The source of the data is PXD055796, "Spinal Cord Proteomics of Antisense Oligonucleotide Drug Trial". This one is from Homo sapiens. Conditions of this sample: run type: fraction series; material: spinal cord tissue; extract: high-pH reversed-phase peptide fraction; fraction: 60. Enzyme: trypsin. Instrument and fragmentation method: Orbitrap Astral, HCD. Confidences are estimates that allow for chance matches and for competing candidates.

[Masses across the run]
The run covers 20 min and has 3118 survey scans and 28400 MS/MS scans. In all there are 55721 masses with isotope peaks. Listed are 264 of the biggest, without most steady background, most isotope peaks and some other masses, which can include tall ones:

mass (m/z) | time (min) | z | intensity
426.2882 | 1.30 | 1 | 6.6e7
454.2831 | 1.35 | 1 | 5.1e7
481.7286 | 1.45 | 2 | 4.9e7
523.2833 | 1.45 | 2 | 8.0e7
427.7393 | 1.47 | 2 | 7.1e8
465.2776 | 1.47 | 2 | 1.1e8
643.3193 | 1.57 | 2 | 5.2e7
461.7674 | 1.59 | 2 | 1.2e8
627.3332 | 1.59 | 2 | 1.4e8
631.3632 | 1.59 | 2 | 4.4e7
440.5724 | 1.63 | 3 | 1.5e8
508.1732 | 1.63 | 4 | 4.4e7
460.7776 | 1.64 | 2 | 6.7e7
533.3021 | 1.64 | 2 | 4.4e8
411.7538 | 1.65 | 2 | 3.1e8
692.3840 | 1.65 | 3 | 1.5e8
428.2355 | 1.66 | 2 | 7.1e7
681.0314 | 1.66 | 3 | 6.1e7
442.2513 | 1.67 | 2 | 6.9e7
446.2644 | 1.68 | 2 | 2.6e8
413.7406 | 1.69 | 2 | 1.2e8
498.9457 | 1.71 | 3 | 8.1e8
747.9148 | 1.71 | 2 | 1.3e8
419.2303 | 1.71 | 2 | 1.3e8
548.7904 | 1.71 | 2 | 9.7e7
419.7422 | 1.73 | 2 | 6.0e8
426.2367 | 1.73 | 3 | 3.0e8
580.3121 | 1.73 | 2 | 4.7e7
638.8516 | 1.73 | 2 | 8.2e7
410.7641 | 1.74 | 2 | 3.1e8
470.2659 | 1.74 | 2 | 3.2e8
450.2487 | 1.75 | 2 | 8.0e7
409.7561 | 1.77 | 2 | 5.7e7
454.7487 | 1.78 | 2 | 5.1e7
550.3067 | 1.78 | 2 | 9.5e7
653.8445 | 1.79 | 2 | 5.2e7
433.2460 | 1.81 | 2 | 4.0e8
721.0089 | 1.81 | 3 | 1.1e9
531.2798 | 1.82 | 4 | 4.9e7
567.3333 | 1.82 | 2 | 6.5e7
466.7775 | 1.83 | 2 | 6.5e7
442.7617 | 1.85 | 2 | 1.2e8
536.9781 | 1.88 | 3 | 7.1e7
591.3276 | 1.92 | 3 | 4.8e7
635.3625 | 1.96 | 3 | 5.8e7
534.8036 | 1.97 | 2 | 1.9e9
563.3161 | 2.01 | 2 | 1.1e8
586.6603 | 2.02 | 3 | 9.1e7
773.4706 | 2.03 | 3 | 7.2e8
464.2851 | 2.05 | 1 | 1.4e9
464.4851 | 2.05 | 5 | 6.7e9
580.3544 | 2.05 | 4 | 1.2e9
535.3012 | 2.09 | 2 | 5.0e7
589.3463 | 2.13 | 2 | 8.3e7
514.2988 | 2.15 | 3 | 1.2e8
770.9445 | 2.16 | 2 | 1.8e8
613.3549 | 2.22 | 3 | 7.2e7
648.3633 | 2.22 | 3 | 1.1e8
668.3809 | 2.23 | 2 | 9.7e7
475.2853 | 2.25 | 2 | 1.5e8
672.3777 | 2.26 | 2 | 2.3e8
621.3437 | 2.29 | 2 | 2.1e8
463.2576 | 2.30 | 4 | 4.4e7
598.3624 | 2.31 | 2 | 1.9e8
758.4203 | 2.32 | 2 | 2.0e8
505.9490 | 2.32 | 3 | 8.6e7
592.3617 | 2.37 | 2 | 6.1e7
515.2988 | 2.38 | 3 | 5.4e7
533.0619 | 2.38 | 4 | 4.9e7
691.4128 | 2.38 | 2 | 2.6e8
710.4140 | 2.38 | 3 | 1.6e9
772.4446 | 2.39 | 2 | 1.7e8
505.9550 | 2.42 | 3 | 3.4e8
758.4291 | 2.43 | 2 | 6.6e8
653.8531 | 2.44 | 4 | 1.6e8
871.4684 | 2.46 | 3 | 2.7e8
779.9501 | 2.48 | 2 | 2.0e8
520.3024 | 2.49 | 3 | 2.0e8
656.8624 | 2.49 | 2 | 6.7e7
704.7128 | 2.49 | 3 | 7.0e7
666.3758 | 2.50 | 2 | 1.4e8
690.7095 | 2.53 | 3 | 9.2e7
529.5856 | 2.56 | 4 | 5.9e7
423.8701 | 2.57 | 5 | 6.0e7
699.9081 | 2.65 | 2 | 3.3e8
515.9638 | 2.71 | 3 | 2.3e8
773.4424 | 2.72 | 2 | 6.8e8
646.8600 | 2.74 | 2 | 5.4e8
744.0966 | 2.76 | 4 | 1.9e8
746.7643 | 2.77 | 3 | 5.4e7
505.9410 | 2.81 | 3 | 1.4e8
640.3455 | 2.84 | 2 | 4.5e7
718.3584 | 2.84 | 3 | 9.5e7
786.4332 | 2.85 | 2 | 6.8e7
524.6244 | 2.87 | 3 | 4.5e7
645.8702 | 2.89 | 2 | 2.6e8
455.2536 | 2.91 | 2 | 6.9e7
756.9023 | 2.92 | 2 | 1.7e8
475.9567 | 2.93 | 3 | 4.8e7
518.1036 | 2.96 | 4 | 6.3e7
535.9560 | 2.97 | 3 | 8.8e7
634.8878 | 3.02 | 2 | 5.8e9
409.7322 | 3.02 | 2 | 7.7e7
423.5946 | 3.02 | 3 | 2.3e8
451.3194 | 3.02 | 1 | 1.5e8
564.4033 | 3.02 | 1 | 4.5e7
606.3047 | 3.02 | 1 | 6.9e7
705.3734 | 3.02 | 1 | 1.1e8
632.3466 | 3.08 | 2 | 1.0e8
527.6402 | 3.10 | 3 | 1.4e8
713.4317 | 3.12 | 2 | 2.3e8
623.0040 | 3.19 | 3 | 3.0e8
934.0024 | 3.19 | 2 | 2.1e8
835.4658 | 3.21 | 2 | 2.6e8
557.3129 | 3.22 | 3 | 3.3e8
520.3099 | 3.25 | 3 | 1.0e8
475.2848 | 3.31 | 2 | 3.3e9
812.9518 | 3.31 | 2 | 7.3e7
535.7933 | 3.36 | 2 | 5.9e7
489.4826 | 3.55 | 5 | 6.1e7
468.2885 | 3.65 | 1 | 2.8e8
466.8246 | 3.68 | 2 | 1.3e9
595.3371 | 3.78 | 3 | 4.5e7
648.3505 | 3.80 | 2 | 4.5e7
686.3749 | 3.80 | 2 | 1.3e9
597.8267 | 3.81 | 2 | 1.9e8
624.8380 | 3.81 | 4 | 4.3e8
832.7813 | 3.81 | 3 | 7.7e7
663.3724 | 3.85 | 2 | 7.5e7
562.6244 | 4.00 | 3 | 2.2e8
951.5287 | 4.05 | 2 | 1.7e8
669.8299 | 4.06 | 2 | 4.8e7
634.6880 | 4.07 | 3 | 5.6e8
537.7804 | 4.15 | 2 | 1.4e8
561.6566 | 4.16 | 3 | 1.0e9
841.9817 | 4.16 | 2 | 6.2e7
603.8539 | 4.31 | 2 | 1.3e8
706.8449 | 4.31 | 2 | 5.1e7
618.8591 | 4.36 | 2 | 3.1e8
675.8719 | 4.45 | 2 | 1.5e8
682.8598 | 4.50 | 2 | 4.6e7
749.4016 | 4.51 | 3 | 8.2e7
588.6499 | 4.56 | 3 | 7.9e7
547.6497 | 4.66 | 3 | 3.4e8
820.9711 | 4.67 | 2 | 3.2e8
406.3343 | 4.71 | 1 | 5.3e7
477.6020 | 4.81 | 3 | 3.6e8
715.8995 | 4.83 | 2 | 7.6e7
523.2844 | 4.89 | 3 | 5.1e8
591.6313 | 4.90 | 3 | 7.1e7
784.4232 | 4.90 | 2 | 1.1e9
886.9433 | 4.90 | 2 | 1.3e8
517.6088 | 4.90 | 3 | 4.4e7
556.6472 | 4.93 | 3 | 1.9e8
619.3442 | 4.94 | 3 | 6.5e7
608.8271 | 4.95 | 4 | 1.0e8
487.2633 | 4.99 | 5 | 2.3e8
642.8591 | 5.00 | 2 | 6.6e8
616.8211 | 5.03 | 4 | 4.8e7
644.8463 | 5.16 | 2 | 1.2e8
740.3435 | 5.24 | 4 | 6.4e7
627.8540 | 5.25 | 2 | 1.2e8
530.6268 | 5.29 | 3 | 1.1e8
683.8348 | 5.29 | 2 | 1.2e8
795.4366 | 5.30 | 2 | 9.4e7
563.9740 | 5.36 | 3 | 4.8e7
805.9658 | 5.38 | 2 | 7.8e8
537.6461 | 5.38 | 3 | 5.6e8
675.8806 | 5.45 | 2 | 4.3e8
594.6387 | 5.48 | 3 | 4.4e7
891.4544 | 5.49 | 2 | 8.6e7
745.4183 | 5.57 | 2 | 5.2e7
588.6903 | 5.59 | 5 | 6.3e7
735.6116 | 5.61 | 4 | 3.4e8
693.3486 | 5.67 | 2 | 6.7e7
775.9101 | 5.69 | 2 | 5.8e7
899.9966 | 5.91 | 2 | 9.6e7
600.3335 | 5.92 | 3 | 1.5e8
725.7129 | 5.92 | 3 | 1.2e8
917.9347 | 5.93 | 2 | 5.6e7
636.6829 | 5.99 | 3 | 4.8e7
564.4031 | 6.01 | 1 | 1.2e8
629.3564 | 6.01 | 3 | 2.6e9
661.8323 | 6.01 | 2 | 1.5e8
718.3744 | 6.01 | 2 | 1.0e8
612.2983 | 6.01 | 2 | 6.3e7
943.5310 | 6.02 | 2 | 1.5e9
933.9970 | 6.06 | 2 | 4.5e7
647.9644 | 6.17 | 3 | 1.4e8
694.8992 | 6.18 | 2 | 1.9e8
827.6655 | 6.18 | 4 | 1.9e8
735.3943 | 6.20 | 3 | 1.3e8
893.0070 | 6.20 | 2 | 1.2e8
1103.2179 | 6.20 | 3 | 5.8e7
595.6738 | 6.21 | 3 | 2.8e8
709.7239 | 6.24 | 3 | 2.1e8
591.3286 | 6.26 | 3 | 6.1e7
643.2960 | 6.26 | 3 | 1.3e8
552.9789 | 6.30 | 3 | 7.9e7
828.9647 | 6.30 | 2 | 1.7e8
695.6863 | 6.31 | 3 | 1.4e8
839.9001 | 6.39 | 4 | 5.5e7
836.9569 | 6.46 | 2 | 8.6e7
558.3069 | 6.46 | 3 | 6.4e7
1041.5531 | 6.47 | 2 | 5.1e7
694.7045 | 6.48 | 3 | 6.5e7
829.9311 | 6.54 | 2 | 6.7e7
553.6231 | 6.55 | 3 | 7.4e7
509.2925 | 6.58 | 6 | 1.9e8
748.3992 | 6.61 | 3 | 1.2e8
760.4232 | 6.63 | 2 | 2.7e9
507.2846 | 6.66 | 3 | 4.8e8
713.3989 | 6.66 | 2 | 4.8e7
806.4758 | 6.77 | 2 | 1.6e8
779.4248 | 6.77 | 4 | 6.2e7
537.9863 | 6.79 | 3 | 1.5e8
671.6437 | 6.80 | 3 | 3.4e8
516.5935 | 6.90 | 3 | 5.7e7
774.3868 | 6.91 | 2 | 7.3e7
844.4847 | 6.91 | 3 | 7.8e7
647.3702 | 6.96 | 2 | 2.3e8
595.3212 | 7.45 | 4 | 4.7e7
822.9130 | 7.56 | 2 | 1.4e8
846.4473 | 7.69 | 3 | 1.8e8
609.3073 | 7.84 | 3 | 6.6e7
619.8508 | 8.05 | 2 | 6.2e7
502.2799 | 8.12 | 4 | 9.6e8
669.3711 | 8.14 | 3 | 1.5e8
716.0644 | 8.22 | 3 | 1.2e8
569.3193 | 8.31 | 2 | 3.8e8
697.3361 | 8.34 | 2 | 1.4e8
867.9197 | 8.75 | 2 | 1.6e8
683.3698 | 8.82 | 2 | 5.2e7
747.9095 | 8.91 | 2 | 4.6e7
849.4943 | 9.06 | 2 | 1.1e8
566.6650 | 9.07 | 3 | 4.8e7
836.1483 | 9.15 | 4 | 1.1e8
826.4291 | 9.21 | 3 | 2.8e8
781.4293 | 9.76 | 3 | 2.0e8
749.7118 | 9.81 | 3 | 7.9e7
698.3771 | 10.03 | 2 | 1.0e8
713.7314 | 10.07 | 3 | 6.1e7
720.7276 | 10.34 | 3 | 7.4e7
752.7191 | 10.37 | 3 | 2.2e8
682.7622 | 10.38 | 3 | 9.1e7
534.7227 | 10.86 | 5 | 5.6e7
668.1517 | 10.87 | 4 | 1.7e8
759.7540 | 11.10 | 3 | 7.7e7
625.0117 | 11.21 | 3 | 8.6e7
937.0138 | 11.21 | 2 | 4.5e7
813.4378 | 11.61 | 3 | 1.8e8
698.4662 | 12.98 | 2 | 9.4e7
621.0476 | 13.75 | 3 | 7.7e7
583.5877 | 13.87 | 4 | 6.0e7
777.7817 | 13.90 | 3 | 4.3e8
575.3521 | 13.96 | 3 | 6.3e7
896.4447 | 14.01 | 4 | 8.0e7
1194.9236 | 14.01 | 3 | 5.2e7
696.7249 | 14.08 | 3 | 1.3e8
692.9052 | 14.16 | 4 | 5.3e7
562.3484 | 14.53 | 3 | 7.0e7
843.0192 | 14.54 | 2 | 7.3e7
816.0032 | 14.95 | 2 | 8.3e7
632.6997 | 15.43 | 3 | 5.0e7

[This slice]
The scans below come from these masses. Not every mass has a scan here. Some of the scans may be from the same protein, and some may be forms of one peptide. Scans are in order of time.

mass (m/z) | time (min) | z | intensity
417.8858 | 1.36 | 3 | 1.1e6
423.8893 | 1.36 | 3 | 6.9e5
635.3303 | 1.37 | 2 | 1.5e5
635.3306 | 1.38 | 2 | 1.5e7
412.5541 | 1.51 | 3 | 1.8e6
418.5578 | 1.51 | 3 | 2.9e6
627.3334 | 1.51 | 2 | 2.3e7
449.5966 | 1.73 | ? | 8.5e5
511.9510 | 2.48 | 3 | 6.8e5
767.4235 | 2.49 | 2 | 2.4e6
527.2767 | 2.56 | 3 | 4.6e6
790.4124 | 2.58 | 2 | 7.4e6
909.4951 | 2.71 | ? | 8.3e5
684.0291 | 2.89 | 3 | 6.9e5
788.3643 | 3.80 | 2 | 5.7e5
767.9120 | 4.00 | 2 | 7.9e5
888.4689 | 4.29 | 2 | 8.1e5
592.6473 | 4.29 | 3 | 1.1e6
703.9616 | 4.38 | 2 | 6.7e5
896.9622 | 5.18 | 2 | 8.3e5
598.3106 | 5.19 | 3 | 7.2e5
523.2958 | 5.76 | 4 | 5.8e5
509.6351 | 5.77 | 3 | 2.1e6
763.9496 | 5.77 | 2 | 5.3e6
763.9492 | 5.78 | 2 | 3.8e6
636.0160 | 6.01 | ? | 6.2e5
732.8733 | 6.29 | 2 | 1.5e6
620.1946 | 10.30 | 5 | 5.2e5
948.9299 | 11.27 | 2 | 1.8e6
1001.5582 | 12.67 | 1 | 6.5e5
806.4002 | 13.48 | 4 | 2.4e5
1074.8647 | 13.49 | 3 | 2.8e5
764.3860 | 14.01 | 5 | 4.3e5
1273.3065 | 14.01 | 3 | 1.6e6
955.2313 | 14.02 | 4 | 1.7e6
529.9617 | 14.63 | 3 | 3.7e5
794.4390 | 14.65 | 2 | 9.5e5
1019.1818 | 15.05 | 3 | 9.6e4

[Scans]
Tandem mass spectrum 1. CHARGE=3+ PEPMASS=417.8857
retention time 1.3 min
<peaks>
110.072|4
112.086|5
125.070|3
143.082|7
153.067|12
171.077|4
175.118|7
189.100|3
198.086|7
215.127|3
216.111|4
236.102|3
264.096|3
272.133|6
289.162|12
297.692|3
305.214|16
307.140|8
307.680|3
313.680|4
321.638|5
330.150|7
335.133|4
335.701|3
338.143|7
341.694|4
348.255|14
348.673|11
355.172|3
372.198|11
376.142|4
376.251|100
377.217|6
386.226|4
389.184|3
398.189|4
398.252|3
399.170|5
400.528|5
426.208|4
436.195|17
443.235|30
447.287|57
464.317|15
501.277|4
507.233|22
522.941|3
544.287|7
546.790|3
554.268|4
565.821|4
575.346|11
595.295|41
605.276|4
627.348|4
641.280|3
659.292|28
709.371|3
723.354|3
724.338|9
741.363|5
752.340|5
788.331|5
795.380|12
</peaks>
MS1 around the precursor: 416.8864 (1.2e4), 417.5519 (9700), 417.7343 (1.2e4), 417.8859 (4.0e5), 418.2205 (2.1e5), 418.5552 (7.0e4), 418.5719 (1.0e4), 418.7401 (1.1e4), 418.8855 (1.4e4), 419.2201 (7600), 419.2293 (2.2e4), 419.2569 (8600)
Interpretation: [TMTpro]-AAQST[Dehydrated]AM[Oxidation]NR
Confidence: low
Close rivals: [TMTpro]-AAQS[Dehydrated]TAM[Oxidation]NR - low
Source protein: Vesicle-fusing ATPase (NSF, P46459)
Labelled peaks, assuming the first: 112.086 = immonium R-NH3 | 143.082 = int. ST[Dehydrated]-CO | 153.067 = int. ST[Dehydrated]-H2O | 171.077 = int. ST[Dehydrated] | 175.118 = y_1 | 272.133 = y_2-NH3 | 289.162 = y_2 | 305.214 = cleaved tag | 330.150 = y_6-H2O^2+ | 348.255 = a_1 | 372.198 = y_3-CH4SO | 376.251 = b_1 | 436.195 = y_3 | 443.235 = y_4-CH4SO | 447.287 = b_2 | 507.233 = y_4 | 575.346 = b_3 | 659.292 = y_6-H2O | 741.363 = y_7-CH4SO | 788.331 = y_7-NH3

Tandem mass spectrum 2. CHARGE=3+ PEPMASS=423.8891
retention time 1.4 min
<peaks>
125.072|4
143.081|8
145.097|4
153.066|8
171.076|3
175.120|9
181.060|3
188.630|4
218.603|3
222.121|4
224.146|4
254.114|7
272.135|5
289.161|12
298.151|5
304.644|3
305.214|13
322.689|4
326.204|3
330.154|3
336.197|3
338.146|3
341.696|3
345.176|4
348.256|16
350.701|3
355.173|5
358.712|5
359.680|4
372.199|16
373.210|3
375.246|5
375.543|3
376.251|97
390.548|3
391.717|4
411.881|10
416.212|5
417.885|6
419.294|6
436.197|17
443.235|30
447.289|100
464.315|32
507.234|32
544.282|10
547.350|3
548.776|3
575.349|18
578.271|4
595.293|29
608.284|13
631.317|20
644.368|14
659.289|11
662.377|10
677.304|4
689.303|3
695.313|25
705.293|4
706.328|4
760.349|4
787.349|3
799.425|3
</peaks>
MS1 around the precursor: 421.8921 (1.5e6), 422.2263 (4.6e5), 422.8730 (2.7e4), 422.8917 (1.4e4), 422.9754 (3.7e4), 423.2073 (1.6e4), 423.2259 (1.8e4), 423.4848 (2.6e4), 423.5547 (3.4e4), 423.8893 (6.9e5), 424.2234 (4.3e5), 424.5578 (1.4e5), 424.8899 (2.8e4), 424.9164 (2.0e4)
Interpretation: [TMTpro]-AAQSTAM[Oxidation]NR
Confidence: very high
Source protein: Vesicle-fusing ATPase (NSF, P46459)
Labelled peaks: 175.120 = y_1 | 218.603 = y_3^2+ | 272.135 = y_2-NH3 | 289.161 = y_2 | 304.644 = y_5^2+ | 305.214 = cleaved tag | 348.256 = a_1 | 372.199 = y_3-CH4SO | 376.251 = b_1 | 417.885 = p-H2O^3+ | 419.294 = a_2 | 436.197 = y_3 | 443.235 = y_4-CH4SO | 447.289 = b_2 | 507.234 = y_4 | 544.282 = y_5-CH4SO | 547.350 = a_3 | 575.349 = b_3 | 608.284 = y_5 | 631.317 = y_6-CH4SO | 644.368 = b_4-H2O | 662.377 = b_4 | 677.304 = y_6-H2O | 695.313 = y_6

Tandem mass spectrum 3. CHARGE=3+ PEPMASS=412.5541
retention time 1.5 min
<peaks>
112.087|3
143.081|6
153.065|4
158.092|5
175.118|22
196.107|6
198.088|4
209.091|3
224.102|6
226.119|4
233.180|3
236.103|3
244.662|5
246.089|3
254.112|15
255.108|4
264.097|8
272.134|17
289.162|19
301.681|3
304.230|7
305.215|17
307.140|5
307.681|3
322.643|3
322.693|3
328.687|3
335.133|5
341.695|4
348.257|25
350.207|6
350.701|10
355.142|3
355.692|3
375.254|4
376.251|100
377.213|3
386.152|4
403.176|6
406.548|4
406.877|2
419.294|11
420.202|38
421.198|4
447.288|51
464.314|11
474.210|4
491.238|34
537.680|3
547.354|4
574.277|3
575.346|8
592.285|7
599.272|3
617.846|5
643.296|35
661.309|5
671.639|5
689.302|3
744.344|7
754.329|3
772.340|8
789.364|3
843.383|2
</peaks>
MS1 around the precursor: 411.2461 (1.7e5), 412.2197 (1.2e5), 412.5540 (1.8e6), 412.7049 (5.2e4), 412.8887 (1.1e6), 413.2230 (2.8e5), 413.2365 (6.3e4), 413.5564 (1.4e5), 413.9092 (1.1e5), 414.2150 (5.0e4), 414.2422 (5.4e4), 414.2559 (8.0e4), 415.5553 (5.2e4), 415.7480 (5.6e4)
Against scan 2, the neutral mass is about 34.00 Da lighter. The peaks in common include that scan's b_1, b_2, b_3, y_1 and y_2. Shifted by that mass: that scan's y_6 to 661.309.
Interpretation: [TMTpro]-AAQS[Dehydrated]TAMNR
Confidence: moderate
Close rivals: [TMTpro]-AAQST[Dehydrated]AMNR - very low
Source protein: Vesicle-fusing ATPase (NSF, P46459)
Labelled peaks, assuming the first: 112.087 = immonium R-NH3 | 158.092 = y_1-NH3 | 175.118 = y_1 | 198.088 = int. QS[Dehydrated] | 246.089 = int. MN | 272.134 = y_2-NH3 | 289.162 = y_2 | 305.215 = cleaved tag | 322.643 = y_6-NH3^2+ | 348.257 = a_1 | 376.251 = b_1 | 403.176 = y_3-NH3 | 406.548 = p-H2O^3+ | 406.877 = p-NH3^3+ | 419.294 = a_2 | 420.202 = y_3 | 447.288 = b_2 | 474.210 = y_4-NH3 | 491.238 = y_4 | 547.354 = a_3 | 574.277 = y_5-H2O | 575.346 = b_3 | 592.285 = y_5 | 643.296 = y_6-H2O | 661.309 = y_6 | 772.340 = y_7-NH3 | 789.364 = y_7 | 843.383 = y_8-NH3

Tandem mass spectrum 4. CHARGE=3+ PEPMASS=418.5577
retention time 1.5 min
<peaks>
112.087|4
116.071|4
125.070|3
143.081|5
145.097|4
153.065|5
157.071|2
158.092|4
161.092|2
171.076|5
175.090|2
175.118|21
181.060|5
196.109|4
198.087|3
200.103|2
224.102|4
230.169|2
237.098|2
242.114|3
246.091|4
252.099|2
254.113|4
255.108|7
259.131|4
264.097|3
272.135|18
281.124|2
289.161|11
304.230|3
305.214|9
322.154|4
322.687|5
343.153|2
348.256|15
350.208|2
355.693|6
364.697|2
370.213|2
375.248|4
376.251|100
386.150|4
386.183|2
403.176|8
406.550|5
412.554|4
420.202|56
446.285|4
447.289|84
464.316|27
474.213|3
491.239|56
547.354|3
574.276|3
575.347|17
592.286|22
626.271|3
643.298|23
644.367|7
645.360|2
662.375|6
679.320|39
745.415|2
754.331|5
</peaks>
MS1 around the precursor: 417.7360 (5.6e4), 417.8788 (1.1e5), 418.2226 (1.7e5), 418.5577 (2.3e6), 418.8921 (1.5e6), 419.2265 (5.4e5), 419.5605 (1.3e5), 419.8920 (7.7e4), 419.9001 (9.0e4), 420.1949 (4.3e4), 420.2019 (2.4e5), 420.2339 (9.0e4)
Compared with scan 2, this peptide measures about 15.99 Da lighter. The peaks in common include scan 2's b_1, b_2, b_3, b_4, y_1 and y_2. Shifted by that mass: scan 2's y_3 to 420.202, y_4 to 491.239, y_5 to 592.286, y_6 to 679.320.
Interpretation: [TMTpro]-AAQSTAMNR
Confidence: very high
Source protein: Vesicle-fusing ATPase (NSF, P46459)
Labelled peaks: 112.087 = immonium R-NH3 | 158.092 = y_1-NH3 | 175.118 = y_1 | 200.103 = int. AQ | 246.091 = int. MN | 272.135 = y_2-NH3 | 289.161 = y_2 | 305.214 = cleaved tag | 348.256 = a_1 | 376.251 = b_1 | 403.176 = y_3-NH3 | 412.554 = p-H2O^3+ | 420.202 = y_3 | 447.289 = b_2 | 474.213 = y_4-NH3 | 491.239 = y_4 | 547.354 = a_3 | 574.276 = y_5-H2O | 575.347 = b_3 | 592.286 = y_5 | 644.367 = b_4-H2O | 662.375 = b_4 | 679.320 = y_6 | 745.415 = b_5-H2O

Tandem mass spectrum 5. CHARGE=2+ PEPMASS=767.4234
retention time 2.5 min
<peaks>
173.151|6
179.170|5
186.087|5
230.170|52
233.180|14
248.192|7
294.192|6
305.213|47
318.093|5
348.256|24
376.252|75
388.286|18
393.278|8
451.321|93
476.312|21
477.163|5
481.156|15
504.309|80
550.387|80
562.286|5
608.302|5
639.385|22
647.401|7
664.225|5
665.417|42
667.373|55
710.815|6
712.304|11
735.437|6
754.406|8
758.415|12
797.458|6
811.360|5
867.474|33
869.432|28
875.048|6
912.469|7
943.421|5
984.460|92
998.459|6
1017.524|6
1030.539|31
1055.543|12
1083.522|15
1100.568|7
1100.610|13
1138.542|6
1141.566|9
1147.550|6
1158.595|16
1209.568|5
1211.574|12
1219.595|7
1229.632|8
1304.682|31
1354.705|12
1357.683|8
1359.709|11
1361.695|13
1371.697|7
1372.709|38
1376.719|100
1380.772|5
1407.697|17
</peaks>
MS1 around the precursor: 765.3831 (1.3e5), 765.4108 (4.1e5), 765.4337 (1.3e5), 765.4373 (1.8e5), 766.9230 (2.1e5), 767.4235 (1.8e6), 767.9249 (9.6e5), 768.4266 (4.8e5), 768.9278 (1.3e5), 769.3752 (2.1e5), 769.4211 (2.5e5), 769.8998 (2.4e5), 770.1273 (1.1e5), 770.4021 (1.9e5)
Interpretation: [TMTpro]-AQYSDDVK[TMTpro]
Confidence: very high
Source protein: Collagen alpha-3(VI) chain (COL6A3, P12111)
Labelled peaks: 305.213 = cleaved tag | 318.093 = int. SDD | 348.256 = a_1 | 376.252 = b_1 | 451.321 = y_1 | 476.312 = a_2 | 481.156 = int. YSDD | 504.309 = b_2 | 550.387 = y_2 | 639.385 = a_3 | 647.401 = y_3-H2O | 665.417 = y_3 | 667.373 = b_3 | 754.406 = b_4 | 758.415 = p-H2O^2+ | 867.474 = y_5 | 869.432 = b_5 | 984.460 = b_6 | 1030.539 = y_6 | 1083.522 = b_7 | 1141.566 = y_7-NH3 | 1158.595 = y_7

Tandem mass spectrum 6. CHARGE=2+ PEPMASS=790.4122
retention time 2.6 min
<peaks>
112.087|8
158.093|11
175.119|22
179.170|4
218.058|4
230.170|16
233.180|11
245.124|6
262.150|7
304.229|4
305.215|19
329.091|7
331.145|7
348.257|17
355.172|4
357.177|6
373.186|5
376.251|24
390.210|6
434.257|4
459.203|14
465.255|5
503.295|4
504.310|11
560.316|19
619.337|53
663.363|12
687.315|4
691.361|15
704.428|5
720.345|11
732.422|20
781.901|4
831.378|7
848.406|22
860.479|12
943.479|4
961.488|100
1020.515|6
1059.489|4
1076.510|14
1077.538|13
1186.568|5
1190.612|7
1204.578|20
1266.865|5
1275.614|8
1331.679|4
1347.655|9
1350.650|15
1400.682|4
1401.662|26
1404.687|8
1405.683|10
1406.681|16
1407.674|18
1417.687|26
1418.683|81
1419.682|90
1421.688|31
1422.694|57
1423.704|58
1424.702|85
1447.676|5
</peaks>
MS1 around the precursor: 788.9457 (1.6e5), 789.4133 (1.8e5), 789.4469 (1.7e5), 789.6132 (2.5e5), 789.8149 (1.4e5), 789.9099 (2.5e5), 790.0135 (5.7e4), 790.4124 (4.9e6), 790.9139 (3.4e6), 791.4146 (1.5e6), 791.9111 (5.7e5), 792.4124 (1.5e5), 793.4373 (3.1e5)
Interpretation: [TMTpro]-AQDIQC[Carbamidomethyl]GLQSR
Confidence: very high
Source protein: NudC domain-containing protein 2 (NUDCD2, Q8WVJ2)
Labelled peaks: 112.087 = immonium R-NH3 | 158.093 = y_1-NH3 | 175.119 = y_1 | 245.124 = y_2-NH3 | 262.150 = y_2 | 305.215 = cleaved tag | 331.145 = int. C[Carbamidomethyl]GL | 348.257 = a_1 | 357.177 = int. QDI | 373.186 = y_3-NH3 | 376.251 = b_1 | 390.210 = y_3 | 459.203 = int. IQC[Carbamidomethyl]G | 503.295 = y_4 | 504.310 = b_2 | 560.316 = y_5 | 619.337 = b_3 | 704.428 = a_4 | 720.345 = y_6 | 732.422 = b_4 | 781.901 = p-NH3^2+ | 831.378 = y_7-NH3 | 848.406 = y_7 | 860.479 = b_5 | 943.479 = y_8-H2O | 961.488 = y_8 | 1020.515 = b_6 | 1059.489 = y_9-NH3 | 1076.510 = y_9 | 1077.538 = b_7 | 1186.568 = y_10-H2O | 1190.612 = b_8 | 1204.578 = y_10

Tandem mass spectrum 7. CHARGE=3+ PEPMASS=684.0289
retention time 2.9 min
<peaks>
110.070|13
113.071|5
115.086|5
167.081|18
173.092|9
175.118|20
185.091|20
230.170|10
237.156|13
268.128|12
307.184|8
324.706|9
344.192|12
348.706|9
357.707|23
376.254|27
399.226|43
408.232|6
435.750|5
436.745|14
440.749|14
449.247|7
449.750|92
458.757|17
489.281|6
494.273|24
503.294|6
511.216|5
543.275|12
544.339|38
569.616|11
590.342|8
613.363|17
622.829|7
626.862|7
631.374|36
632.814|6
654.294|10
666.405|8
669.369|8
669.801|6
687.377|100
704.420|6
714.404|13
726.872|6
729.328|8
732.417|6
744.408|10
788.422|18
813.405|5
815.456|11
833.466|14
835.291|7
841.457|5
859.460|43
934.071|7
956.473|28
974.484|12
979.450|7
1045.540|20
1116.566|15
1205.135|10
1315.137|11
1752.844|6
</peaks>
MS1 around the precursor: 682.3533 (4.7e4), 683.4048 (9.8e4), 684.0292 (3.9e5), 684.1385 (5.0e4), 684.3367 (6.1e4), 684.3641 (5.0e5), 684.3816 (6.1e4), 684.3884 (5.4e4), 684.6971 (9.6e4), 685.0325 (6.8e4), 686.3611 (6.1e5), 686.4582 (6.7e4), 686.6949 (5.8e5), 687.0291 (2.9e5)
Interpretation: [TMTpro]-APASTTTAADATPSGSLAR
Confidence: very high
Source protein: Coronin-1B (CORO1B, Q9BR76)
Labelled peaks: 167.081 = int. PS-H2O | 173.092 = int. TA | 175.118 = y_1 | 185.091 = int. PS | 344.192 = y_7^2+ | 376.254 = b_1 | 503.294 = y_5 | 544.339 = b_3 | 613.363 = b_4-H2O | 631.374 = b_4 | 669.369 = y_7-H2O | 687.377 = y_7 | 704.420 = a_5 | 714.404 = b_5-H2O | 732.417 = b_5 | 788.422 = y_8 | 815.456 = b_6-H2O | 833.466 = b_6 | 841.457 = y_9-H2O | 859.460 = y_9 | 956.473 = y_10-H2O | 974.484 = y_10 | 1045.540 = y_11 | 1116.566 = y_12

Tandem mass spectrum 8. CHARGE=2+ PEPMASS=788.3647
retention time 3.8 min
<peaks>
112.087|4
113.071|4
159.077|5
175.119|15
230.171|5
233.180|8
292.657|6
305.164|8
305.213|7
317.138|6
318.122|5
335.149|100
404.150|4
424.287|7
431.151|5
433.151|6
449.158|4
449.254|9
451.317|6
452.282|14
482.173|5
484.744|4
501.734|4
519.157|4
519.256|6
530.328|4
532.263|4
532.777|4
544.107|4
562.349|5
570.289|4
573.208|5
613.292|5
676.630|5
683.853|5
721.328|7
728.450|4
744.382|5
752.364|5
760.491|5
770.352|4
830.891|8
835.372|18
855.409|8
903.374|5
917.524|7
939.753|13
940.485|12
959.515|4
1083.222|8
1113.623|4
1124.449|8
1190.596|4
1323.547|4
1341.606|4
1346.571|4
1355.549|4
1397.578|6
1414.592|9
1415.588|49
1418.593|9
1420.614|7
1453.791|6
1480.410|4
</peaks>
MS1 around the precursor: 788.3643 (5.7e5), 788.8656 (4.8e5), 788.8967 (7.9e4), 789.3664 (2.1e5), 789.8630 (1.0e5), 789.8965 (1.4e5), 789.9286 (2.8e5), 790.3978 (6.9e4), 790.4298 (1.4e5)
Interpretation: [TMTpro]-FC[Carbamidomethyl]ENLSADC[Carbamidomethyl]R
Confidence: very high
Source protein: Serine/threonine-protein phosphatase 2A 65 kDa regulatory subunit A alpha isoform (PPP2R1A, P30153)
Labelled peaks: 112.087 = immonium R-NH3 | 175.119 = y_1 | 305.213 = cleaved tag | 317.138 = y_2-H2O | 318.122 = y_2-NH3 | 335.149 = y_2 | 424.287 = a_1 | 433.151 = y_3-NH3 | 452.282 = b_1 | 721.328 = y_6 | 835.372 = y_7 | 1124.449 = y_9

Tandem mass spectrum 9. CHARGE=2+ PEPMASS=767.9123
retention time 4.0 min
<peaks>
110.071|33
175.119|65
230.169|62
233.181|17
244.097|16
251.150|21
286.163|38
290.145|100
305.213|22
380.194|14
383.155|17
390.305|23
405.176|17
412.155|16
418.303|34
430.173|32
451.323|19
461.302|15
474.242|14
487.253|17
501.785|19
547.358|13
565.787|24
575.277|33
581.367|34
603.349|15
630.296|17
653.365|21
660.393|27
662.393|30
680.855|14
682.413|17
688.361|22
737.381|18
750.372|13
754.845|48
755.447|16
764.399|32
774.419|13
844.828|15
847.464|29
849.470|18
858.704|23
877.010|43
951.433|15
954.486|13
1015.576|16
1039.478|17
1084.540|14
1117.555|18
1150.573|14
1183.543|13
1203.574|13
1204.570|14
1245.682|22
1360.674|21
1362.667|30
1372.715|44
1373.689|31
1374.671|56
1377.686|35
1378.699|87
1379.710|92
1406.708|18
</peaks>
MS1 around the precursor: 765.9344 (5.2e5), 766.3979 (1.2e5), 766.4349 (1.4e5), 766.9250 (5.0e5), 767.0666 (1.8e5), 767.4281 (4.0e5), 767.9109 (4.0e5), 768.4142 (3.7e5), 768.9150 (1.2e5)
Interpretation: [TMTpro]-LYEHIVADDR
Confidence: very high
Source protein: Lanosterol synthase (LSS, P48449)
Labelled peaks: 110.071 = immonium H | 175.119 = y_1 | 290.145 = y_2 | 305.213 = cleaved tag | 380.194 = int. EHI | 390.305 = a_1 | 405.176 = y_3 | 418.303 = b_1 | 430.173 = int. YEH | 575.277 = y_5 | 581.367 = b_2 | 680.855 = b_9^2+ | 682.413 = a_3 | 688.361 = y_6 | 847.464 = b_4 | 1245.682 = b_8

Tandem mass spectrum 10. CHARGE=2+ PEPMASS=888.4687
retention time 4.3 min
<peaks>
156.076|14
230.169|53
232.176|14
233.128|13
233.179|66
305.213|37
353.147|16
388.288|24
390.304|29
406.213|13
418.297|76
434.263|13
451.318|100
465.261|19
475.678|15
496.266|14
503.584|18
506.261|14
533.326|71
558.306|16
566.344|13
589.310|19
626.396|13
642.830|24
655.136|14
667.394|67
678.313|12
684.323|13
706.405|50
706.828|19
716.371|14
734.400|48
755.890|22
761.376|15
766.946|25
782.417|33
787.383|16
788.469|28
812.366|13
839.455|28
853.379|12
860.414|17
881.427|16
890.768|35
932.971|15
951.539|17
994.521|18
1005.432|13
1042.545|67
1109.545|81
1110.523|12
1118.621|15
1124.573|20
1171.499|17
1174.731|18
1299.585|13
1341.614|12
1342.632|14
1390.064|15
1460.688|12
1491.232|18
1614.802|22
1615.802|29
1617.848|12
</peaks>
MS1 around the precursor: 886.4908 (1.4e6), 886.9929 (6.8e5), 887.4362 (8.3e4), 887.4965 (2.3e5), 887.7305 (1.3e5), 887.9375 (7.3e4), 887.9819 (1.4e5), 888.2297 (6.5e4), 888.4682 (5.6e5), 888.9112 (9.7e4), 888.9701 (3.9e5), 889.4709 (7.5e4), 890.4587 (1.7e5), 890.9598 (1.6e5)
Interpretation: [TMTpro]-IDSNPYDTDK[TMTpro]
Confidence: very high
Source protein: Vesicle-fusing ATPase (NSF, P46459)
Labelled peaks: 305.213 = cleaved tag | 390.304 = a_1 | 418.297 = b_1 | 451.318 = y_1 | 533.326 = b_2 | 566.344 = y_2 | 667.394 = y_3 | 706.405 = a_4 | 734.400 = b_4 | 782.417 = y_4 | 994.521 = b_6 | 1042.545 = y_6 | 1109.545 = b_7 | 1341.614 = y_9-NH3

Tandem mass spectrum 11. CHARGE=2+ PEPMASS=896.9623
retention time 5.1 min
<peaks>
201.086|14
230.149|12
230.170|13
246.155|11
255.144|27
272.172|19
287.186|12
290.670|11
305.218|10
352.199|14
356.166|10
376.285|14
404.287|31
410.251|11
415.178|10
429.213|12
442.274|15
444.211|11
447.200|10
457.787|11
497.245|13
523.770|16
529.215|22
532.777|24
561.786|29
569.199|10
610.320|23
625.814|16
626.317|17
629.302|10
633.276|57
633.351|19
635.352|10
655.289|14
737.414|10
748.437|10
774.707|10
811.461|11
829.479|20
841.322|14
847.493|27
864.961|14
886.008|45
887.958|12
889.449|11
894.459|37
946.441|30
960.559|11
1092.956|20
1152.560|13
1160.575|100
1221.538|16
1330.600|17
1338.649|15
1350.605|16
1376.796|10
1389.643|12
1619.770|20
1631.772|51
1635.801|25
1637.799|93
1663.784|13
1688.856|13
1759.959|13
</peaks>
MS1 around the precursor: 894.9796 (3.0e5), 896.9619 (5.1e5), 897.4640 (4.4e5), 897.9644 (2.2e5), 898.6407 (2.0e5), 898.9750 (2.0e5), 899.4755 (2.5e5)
Interpretation: [TMTpro]-VNDLTIAESNC[Carbamidomethyl]PR
Confidence: very high
Source protein: Collagen alpha-3(VI) chain (COL6A3, P12111)
Labelled peaks: 255.144 = y_2-NH3 | 272.172 = y_2 | 376.285 = a_1 | 404.287 = b_1 | 415.178 = y_3-NH3 | 444.211 = int. NDLT | 529.215 = y_4-NH3 | 629.302 = y_11-H2O^2+ | 633.276 = y_5 | 633.351 = b_3 | 829.479 = b_5-H2O | 847.493 = b_5 | 887.958 = p-H2O^2+ | 946.441 = y_8 | 960.559 = b_6 | 1160.575 = y_10 | 1389.643 = y_12

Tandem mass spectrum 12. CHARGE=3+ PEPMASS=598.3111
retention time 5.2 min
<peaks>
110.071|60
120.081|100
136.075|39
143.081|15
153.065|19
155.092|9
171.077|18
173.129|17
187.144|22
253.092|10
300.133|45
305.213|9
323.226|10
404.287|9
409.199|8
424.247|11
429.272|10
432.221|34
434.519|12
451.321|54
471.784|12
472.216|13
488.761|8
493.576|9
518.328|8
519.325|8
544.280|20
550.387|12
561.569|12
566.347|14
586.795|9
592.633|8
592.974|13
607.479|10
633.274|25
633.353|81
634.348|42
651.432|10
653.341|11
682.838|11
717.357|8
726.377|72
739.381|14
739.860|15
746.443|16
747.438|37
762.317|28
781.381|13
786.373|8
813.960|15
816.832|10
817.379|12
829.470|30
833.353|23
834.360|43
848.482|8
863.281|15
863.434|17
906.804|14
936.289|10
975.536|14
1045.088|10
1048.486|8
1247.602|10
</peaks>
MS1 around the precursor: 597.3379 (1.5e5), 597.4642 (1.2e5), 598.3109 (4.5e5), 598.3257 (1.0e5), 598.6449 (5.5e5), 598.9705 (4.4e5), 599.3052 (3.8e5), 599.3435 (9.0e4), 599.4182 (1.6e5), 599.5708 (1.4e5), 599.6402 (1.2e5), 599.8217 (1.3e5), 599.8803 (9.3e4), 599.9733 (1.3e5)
Same neutral mass as scan 11, at another charge and at about the same time. Shared peaks include scan 11's b_1, b_3 and y_5.
Interpretation: [TMTpro]-VNDLTIAESNC[Carbamidomethyl]PR
Confidence: very high
Source protein: Collagen alpha-3(VI) chain (COL6A3, P12111)
Labelled peaks: 305.213 = cleaved tag | 404.287 = b_1 | 518.328 = b_2 | 592.633 = p-NH3^3+ | 633.274 = y_5 | 633.353 = b_3 | 746.443 = b_4 | 762.317 = y_6 | 829.470 = b_5-H2O | 833.353 = y_7

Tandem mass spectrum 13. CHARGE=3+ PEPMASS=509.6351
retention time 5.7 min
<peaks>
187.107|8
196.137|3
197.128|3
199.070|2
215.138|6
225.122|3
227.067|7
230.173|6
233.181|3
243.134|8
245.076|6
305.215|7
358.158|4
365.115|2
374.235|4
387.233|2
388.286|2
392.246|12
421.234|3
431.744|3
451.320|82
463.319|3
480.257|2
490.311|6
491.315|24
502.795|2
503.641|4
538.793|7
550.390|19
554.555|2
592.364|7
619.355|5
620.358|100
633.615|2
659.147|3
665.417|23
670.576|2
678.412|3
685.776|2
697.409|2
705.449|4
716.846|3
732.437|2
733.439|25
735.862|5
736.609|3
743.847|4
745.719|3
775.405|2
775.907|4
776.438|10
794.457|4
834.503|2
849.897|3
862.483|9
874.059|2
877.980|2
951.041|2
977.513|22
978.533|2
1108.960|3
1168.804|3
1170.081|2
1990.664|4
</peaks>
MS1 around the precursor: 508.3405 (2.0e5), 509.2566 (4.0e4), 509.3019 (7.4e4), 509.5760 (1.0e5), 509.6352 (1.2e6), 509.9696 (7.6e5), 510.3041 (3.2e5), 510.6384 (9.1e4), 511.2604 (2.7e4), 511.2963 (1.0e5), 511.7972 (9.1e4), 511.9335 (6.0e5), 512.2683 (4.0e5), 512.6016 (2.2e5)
Interpretation: [TMTpro]-SVELEDVK[TMTpro]
Confidence: very high
Source protein: AP-1 complex subunit mu-2 (AP1M2, Q9Y6Q5) (or a close relative)
Labelled peaks: 215.138 = int. EL-CO | 225.122 = int. EL-H2O | 227.067 = int. ED-H2O | 243.134 = int. EL | 245.076 = int. ED | 305.215 = cleaved tag | 358.158 = int. LED | 392.246 = b_1 | 451.320 = y_1 | 463.319 = a_2 | 491.315 = b_2 | 550.390 = y_2 | 592.364 = a_3 | 620.358 = b_3 | 665.417 = y_3 | 705.449 = a_4 | 733.439 = b_4 | 794.457 = y_4 | 862.483 = b_5 | 977.513 = b_6

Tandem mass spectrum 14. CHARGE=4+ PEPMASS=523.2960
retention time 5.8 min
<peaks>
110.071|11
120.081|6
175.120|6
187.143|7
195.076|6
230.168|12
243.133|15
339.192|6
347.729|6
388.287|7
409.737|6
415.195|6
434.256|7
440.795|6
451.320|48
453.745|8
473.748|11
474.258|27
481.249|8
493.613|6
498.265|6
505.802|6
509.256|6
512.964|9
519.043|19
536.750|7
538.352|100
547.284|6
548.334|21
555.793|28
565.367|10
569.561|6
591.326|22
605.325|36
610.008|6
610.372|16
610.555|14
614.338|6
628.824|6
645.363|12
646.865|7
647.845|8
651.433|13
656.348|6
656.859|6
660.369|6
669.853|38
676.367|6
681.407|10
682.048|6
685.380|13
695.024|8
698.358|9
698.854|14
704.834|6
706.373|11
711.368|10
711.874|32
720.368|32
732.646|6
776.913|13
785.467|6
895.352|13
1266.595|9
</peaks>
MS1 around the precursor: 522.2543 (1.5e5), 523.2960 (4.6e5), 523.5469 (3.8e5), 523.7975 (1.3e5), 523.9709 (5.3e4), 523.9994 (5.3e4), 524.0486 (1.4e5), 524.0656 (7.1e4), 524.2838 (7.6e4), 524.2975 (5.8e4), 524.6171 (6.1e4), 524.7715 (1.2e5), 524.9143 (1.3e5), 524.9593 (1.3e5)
Interpretation: [TMTpro]-EIRDEYVETLSK[TMTpro]
Confidence: very high
Source protein: Vacuolar protein sorting-associated protein 52 homolog (VPS52, Q8N1B4)
Labelled peaks: 409.737 = b_4^2+ | 434.256 = b_1 | 451.320 = y_1 | 474.258 = b_5^2+ | 519.043 = p-NH3^4+ | 538.352 = y_2 | 547.284 = b_6-NH3^2+ | 555.793 = b_6^2+ | 605.325 = b_7^2+ | 651.433 = y_3 | 669.853 = b_8^2+ | 711.368 = b_9-H2O^2+ | 720.368 = b_9^2+ | 776.913 = b_10^2+

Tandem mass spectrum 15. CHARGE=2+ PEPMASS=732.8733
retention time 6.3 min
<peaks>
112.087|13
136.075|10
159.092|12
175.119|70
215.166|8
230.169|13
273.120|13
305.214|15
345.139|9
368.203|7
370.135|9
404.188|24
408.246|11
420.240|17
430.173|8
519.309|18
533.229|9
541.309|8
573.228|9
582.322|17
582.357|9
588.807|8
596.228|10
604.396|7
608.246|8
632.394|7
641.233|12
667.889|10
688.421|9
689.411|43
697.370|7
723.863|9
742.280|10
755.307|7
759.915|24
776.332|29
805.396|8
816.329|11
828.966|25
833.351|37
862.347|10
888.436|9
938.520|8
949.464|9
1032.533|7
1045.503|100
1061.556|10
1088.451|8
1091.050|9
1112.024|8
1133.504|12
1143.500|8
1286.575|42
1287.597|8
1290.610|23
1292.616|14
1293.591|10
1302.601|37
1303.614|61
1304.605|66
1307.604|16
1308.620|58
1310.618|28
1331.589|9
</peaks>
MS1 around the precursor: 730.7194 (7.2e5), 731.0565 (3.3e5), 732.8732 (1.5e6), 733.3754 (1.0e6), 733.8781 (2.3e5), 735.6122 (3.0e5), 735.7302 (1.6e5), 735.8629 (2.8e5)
Interpretation: [TMTpro]-DVLGWGENDR
Confidence: very high
Source protein: Serine/threonine-protein phosphatase PP1-gamma catalytic subunit (PPP1CC, P36873)
Labelled peaks: 112.087 = immonium R-NH3 | 159.092 = immonium W | 175.119 = y_1 | 273.120 = y_2-NH3 | 305.214 = cleaved tag | 404.188 = y_3 | 420.240 = b_1 | 430.173 = int. GWGE | 519.309 = b_2 | 533.229 = y_4 | 573.228 = y_5-NH3 | 604.396 = a_3 | 632.394 = b_3 | 689.411 = b_4 | 723.863 = p-H2O^2+ | 776.332 = y_6 | 816.329 = y_7-NH3 | 833.351 = y_7 | 1045.503 = y_9 | 1061.556 = b_7

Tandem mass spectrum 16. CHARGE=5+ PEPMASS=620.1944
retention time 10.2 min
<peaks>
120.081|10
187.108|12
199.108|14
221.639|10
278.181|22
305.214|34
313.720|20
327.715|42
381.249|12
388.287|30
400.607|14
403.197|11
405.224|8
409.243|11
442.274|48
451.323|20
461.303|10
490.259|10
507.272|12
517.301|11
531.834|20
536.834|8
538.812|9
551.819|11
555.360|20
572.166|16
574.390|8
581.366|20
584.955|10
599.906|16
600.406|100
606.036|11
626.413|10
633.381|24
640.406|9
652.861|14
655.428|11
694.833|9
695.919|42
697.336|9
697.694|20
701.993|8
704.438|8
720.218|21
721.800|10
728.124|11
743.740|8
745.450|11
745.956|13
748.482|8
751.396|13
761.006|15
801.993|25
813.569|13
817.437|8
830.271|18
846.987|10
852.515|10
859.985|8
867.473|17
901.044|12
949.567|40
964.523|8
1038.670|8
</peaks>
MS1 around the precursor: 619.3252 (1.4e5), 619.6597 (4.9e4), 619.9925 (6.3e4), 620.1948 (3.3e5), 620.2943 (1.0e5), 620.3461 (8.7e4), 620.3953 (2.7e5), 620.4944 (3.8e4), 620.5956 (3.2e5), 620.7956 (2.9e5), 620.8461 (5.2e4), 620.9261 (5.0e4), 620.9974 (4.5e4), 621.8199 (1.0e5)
Interpretation: [TMTpro]-HIVLK[TMTpro]PPTIVTQVIEVNK[TMTpro]R
Confidence: very high
Source protein: Collagen alpha-3(VI) chain (COL6A3, P12111)
Labelled peaks: 199.108 = int. PT | 221.639 = b_1^2+ | 278.181 = b_2^2+ | 305.214 = cleaved tag | 327.715 = b_3^2+ | 400.607 = b_5^3+ | 409.243 = int. PPTI | 442.274 = b_1 | 531.834 = y_6^2+ | 555.360 = b_2 | 581.366 = y_7^2+ | 600.406 = b_5^2+ | 633.381 = y_14^3+ | 695.919 = y_9^2+ | 704.438 = y_3-NH3 | 745.450 = y_10^2+ | 745.956 = y_10^2+ 13C | 801.993 = y_11^2+ | 852.515 = y_12^2+ | 901.044 = y_13^2+ | 949.567 = y_5

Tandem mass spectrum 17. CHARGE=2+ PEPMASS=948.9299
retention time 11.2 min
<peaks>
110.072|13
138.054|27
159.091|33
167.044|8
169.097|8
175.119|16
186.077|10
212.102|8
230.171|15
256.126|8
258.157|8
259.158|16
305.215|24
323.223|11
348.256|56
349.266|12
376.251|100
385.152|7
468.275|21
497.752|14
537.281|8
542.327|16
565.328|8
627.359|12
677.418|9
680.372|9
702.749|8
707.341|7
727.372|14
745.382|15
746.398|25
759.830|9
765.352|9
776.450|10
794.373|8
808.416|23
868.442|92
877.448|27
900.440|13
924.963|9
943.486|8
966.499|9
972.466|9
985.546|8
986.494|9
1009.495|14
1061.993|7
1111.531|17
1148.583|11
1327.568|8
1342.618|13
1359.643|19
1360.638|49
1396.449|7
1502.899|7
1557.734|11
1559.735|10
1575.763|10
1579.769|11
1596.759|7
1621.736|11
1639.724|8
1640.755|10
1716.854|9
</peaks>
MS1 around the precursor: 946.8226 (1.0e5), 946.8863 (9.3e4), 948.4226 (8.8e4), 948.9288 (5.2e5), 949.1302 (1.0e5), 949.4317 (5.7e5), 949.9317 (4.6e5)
Interpretation: not identified

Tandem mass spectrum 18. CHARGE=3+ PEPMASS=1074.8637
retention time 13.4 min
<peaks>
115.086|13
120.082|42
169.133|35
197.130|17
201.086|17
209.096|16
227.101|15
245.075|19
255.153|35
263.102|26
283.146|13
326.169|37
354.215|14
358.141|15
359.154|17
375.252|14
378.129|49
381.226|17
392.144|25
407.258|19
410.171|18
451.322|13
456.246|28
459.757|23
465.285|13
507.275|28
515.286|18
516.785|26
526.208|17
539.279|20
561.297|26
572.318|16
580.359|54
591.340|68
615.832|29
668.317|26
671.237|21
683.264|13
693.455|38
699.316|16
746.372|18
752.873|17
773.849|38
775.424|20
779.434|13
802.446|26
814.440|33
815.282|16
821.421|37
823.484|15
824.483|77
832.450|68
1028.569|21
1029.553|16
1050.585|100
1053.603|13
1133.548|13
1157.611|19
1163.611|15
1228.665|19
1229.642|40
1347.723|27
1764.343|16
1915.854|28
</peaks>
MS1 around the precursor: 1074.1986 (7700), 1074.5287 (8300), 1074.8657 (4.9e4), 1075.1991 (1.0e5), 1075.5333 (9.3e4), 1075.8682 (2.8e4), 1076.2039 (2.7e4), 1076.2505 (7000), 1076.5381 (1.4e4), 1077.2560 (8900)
Interpretation: [TMTpro]-ANTPSGPVEAFDFDEYQPEMLEK[TMTpro]
Confidence: very high
Source protein: Collagen alpha-3(VI) chain (COL6A3, P12111)
Labelled peaks: 120.082 = immonium F | 326.169 = int. PVE | 358.141 = int. PEM | 378.129 = int. DFD | 392.144 = int. FDE | 410.171 = int. FDF | 451.322 = y_1 | 516.785 = y_6-H2O^2+ | 580.359 = y_2 | 591.340 = b_3 | 693.455 = y_3 | 775.424 = b_5 | 814.440 = b_6-H2O | 824.483 = y_4 | 832.450 = b_6 | 1028.569 = b_8 | 1050.585 = y_6 | 1157.611 = b_9 | 1228.665 = b_10

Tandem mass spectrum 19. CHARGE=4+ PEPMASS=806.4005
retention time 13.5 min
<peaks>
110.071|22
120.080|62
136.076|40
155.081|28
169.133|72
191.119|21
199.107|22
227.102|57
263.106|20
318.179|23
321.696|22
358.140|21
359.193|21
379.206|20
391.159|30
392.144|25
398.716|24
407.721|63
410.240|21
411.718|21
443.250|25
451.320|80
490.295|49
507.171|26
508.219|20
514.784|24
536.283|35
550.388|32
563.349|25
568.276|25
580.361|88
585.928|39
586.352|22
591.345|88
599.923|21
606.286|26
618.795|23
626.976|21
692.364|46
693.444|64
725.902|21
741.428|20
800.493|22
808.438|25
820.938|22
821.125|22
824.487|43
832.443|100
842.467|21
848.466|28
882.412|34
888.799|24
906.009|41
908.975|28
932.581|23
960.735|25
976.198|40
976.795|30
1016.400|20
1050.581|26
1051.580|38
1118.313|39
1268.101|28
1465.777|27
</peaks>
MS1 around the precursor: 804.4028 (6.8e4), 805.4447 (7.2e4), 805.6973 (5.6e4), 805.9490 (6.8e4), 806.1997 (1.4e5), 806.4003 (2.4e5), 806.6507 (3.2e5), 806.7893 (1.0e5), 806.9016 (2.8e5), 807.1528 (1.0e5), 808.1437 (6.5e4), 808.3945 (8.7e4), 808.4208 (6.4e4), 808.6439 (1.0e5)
The same neutral mass as scan 18, in a different charge state and at about the same time. Recurring here: that scan's b_3, b_6, y_1, y_2, y_3, y_4 and y_6.
Interpretation: [TMTpro]-ANTPSGPVEAFDFDEYQPEMLEK[TMTpro]
Confidence: high
Source protein: Collagen alpha-3(VI) chain (COL6A3, P12111)
Labelled peaks: 120.080 = immonium F | 136.076 = immonium Y | 358.140 = int. PEM | 392.144 = int. FDE | 451.320 = y_1 | 490.295 = b_2 | 507.171 = int. DFDE | 563.349 = a_3 | 580.361 = y_2 | 591.345 = b_3 | 693.444 = y_3 | 824.487 = y_4 | 832.443 = b_6 | 1050.581 = y_6 | 1268.101 = y_19^2+

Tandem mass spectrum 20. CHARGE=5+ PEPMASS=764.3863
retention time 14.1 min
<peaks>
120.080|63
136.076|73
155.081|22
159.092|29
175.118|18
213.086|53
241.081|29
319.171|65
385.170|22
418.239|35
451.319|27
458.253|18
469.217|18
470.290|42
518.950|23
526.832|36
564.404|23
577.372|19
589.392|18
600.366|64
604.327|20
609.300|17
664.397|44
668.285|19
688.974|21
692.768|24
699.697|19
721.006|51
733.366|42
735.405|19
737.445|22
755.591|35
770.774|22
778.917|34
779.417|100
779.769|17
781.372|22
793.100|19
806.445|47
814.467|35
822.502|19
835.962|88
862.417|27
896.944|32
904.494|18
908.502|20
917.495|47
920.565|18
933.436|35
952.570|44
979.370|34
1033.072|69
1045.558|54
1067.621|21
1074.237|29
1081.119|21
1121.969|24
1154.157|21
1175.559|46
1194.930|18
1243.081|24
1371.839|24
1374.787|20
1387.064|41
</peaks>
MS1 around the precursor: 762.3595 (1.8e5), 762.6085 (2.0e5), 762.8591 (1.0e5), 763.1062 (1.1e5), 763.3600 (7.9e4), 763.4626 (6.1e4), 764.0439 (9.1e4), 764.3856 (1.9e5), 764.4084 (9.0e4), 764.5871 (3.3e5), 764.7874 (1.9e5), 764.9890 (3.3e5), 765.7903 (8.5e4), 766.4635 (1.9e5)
Interpretation: [TMTpro]-K[TMTpro]SDLFQDDLYPDTAGPEAALEAEEWVSGR
Confidence: very high
Source protein: Coronin-1B (CORO1B, Q9BR76)
Labelled peaks: 120.080 = immonium F | 136.076 = immonium Y | 155.081 = int. GP | 159.092 = immonium W | 175.118 = y_1 | 213.086 = int. PD | 319.171 = y_3 | 385.170 = int. PDTA | 418.239 = y_4 | 470.290 = b_3^2+ | 526.832 = b_4^2+ | 600.366 = b_5^2+ | 604.327 = y_5 | 664.397 = b_6^2+ | 733.366 = y_6 | 779.417 = b_8^2+ | 835.962 = b_9^2+ | 908.502 = b_10-H2O^2+ | 917.495 = b_10^2+ | 933.436 = y_8 | 1175.559 = y_10

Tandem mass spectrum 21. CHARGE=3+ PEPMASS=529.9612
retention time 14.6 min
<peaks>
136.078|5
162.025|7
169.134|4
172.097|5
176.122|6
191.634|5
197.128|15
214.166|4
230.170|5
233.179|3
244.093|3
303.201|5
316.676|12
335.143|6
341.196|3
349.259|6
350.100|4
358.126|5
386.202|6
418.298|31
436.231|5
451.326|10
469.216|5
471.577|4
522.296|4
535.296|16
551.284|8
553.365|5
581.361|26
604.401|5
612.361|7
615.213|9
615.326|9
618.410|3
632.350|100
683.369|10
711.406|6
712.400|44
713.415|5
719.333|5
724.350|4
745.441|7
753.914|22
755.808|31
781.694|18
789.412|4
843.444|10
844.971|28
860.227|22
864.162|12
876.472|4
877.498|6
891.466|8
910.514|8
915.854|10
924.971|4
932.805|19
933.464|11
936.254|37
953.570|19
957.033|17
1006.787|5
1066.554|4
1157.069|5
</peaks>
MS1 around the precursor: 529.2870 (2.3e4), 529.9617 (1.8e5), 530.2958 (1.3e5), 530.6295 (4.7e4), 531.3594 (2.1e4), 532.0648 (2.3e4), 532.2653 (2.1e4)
Interpretation: [TMTpro]-LYMMLPVFNR
Confidence: very high
Source protein: WD repeat and FYVE domain-containing protein 3 (WDFY3, Q8IZQ1)
Labelled peaks: 136.078 = immonium Y | 316.676 = y_5^2+ | 418.298 = b_1 | 436.231 = y_3 | 535.296 = y_4 | 553.365 = a_2 | 581.361 = b_2 | 615.326 = y_5-NH3 | 632.350 = y_5 | 712.400 = b_3 | 745.441 = y_6 | 843.444 = b_4 | 876.472 = y_7

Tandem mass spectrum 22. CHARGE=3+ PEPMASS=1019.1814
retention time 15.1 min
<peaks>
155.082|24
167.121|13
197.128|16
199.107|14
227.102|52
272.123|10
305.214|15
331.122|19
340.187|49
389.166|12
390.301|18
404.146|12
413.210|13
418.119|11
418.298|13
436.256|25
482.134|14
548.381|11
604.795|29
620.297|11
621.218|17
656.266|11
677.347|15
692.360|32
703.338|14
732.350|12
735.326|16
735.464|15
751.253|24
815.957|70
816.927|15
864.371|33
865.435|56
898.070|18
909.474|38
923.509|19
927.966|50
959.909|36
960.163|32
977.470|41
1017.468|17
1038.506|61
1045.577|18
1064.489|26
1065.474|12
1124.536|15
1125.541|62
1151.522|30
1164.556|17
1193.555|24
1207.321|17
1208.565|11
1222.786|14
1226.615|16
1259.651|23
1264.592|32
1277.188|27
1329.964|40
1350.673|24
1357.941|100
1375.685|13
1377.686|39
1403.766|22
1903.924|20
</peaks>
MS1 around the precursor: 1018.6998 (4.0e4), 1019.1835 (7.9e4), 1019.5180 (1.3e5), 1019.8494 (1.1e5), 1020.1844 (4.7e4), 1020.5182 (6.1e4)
Interpretation: [TMTpro]-ISGESMESTPELLLISSLEDTNETR
Confidence: very high
Source protein: C-myc promoter-binding protein (DENND4A, Q7Z401)
Labelled peaks: 305.214 = cleaved tag | 331.122 = int. DTN | 340.187 = int. PEL | 390.301 = a_1 | 418.298 = b_1 | 620.297 = y_5 | 735.326 = y_6 | 864.371 = y_7 | 909.474 = b_6 | 977.470 = y_8 | 1038.506 = b_7 | 1064.489 = y_9 | 1125.541 = b_8 | 1151.522 = y_10 | 1208.565 = b_9-H2O | 1264.592 = y_11 | 1377.686 = y_12

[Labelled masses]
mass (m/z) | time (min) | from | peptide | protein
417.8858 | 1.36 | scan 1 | [TMTpro]-AAQST[Dehydrated]AM[Oxidation]NR (site uncertain) | NSF
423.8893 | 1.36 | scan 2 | [TMTpro]-AAQSTAM[Oxidation]NR | NSF
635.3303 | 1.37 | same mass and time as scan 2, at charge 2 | [TMTpro]-AAQSTAM[Oxidation]NR | NSF
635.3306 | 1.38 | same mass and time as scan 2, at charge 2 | [TMTpro]-AAQSTAM[Oxidation]NR | NSF
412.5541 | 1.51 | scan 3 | [TMTpro]-AAQS[Dehydrated]TAMNR (site uncertain) | NSF
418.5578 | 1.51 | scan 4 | [TMTpro]-AAQSTAMNR | NSF
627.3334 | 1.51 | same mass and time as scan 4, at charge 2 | [TMTpro]-AAQSTAMNR | NSF
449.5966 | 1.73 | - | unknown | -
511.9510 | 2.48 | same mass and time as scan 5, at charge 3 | [TMTpro]-AQYSDDVK[TMTpro] | COL6A3
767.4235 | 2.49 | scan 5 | [TMTpro]-AQYSDDVK[TMTpro] | COL6A3
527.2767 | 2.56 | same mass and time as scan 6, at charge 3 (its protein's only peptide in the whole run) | [TMTpro]-AQDIQC[Carbamidomethyl]GLQSR | NUDCD2 (rests on one peptide)
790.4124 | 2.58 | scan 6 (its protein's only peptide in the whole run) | [TMTpro]-AQDIQC[Carbamidomethyl]GLQSR | NUDCD2 (rests on one peptide)
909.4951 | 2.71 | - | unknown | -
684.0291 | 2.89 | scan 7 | [TMTpro]-APASTTTAADATPSGSLAR | CORO1B
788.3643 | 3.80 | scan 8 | [TMTpro]-FC[Carbamidomethyl]ENLSADC[Carbamidomethyl]R | PPP2R1A
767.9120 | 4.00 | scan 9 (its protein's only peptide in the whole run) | [TMTpro]-LYEHIVADDR | LSS (rests on one peptide)
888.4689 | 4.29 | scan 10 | [TMTpro]-IDSNPYDTDK[TMTpro] | NSF
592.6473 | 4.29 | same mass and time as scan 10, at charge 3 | [TMTpro]-IDSNPYDTDK[TMTpro] | NSF
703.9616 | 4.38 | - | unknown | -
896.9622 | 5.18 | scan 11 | [TMTpro]-VNDLTIAESNC[Carbamidomethyl]PR | COL6A3
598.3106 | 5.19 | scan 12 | [TMTpro]-VNDLTIAESNC[Carbamidomethyl]PR | COL6A3
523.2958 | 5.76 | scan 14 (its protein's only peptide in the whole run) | [TMTpro]-EIRDEYVETLSK[TMTpro] | VPS52 (rests on one peptide)
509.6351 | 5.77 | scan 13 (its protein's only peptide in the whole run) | [TMTpro]-SVELEDVK[TMTpro] | AP1M2 (or a close relative) (rests on one peptide)
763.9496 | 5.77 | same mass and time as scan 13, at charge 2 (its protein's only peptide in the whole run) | [TMTpro]-SVELEDVK[TMTpro] | AP1M2 (or a close relative) (rests on one peptide)
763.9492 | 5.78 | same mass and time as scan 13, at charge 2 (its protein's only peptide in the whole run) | [TMTpro]-SVELEDVK[TMTpro] | AP1M2 (or a close relative) (rests on one peptide)
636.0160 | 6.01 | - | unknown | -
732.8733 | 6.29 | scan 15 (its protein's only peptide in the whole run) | [TMTpro]-DVLGWGENDR | PPP1CC (rests on one peptide)
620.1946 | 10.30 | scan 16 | [TMTpro]-HIVLK[TMTpro]PPTIVTQVIEVNK[TMTpro]R | COL6A3
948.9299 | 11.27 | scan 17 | unknown | -
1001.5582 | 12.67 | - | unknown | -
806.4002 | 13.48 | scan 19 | [TMTpro]-ANTPSGPVEAFDFDEYQPEMLEK[TMTpro] | COL6A3
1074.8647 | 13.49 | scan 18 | [TMTpro]-ANTPSGPVEAFDFDEYQPEMLEK[TMTpro] | COL6A3
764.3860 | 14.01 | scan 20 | [TMTpro]-K[TMTpro]SDLFQDDLYPDTAGPEAALEAEEWVSGR | CORO1B
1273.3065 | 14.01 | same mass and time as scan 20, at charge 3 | [TMTpro]-K[TMTpro]SDLFQDDLYPDTAGPEAALEAEEWVSGR | CORO1B
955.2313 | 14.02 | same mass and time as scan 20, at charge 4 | [TMTpro]-K[TMTpro]SDLFQDDLYPDTAGPEAALEAEEWVSGR | CORO1B
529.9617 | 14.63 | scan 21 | [TMTpro]-LYMMLPVFNR | WDFY3
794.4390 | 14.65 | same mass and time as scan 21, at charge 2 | [TMTpro]-LYMMLPVFNR | WDFY3
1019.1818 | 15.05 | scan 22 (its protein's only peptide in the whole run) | [TMTpro]-ISGESMESTPELLLISSLEDTNETR | DENND4A (rests on one peptide)

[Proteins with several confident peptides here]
- Scans 1, 2, 3, 4 and 10: 2 peptides of Vesicle-fusing ATPase (NSF, P46459). These scans cover residues 107-116 and 447-455 of its 744 residues.
- Scans 5, 11, 12, 16, 18 and 19: 4 peptides of Collagen alpha-3(VI) chain (COL6A3, P12111). These scans cover residues 426-444, 878-885, 1891-1913 and 2429-2441 of its 3177 residues.
- Scans 7 and 20: 2 peptides of Coronin-1B (CORO1B, Q9BR76). These scans cover residues 355-383 and 428-446 of its 489 residues.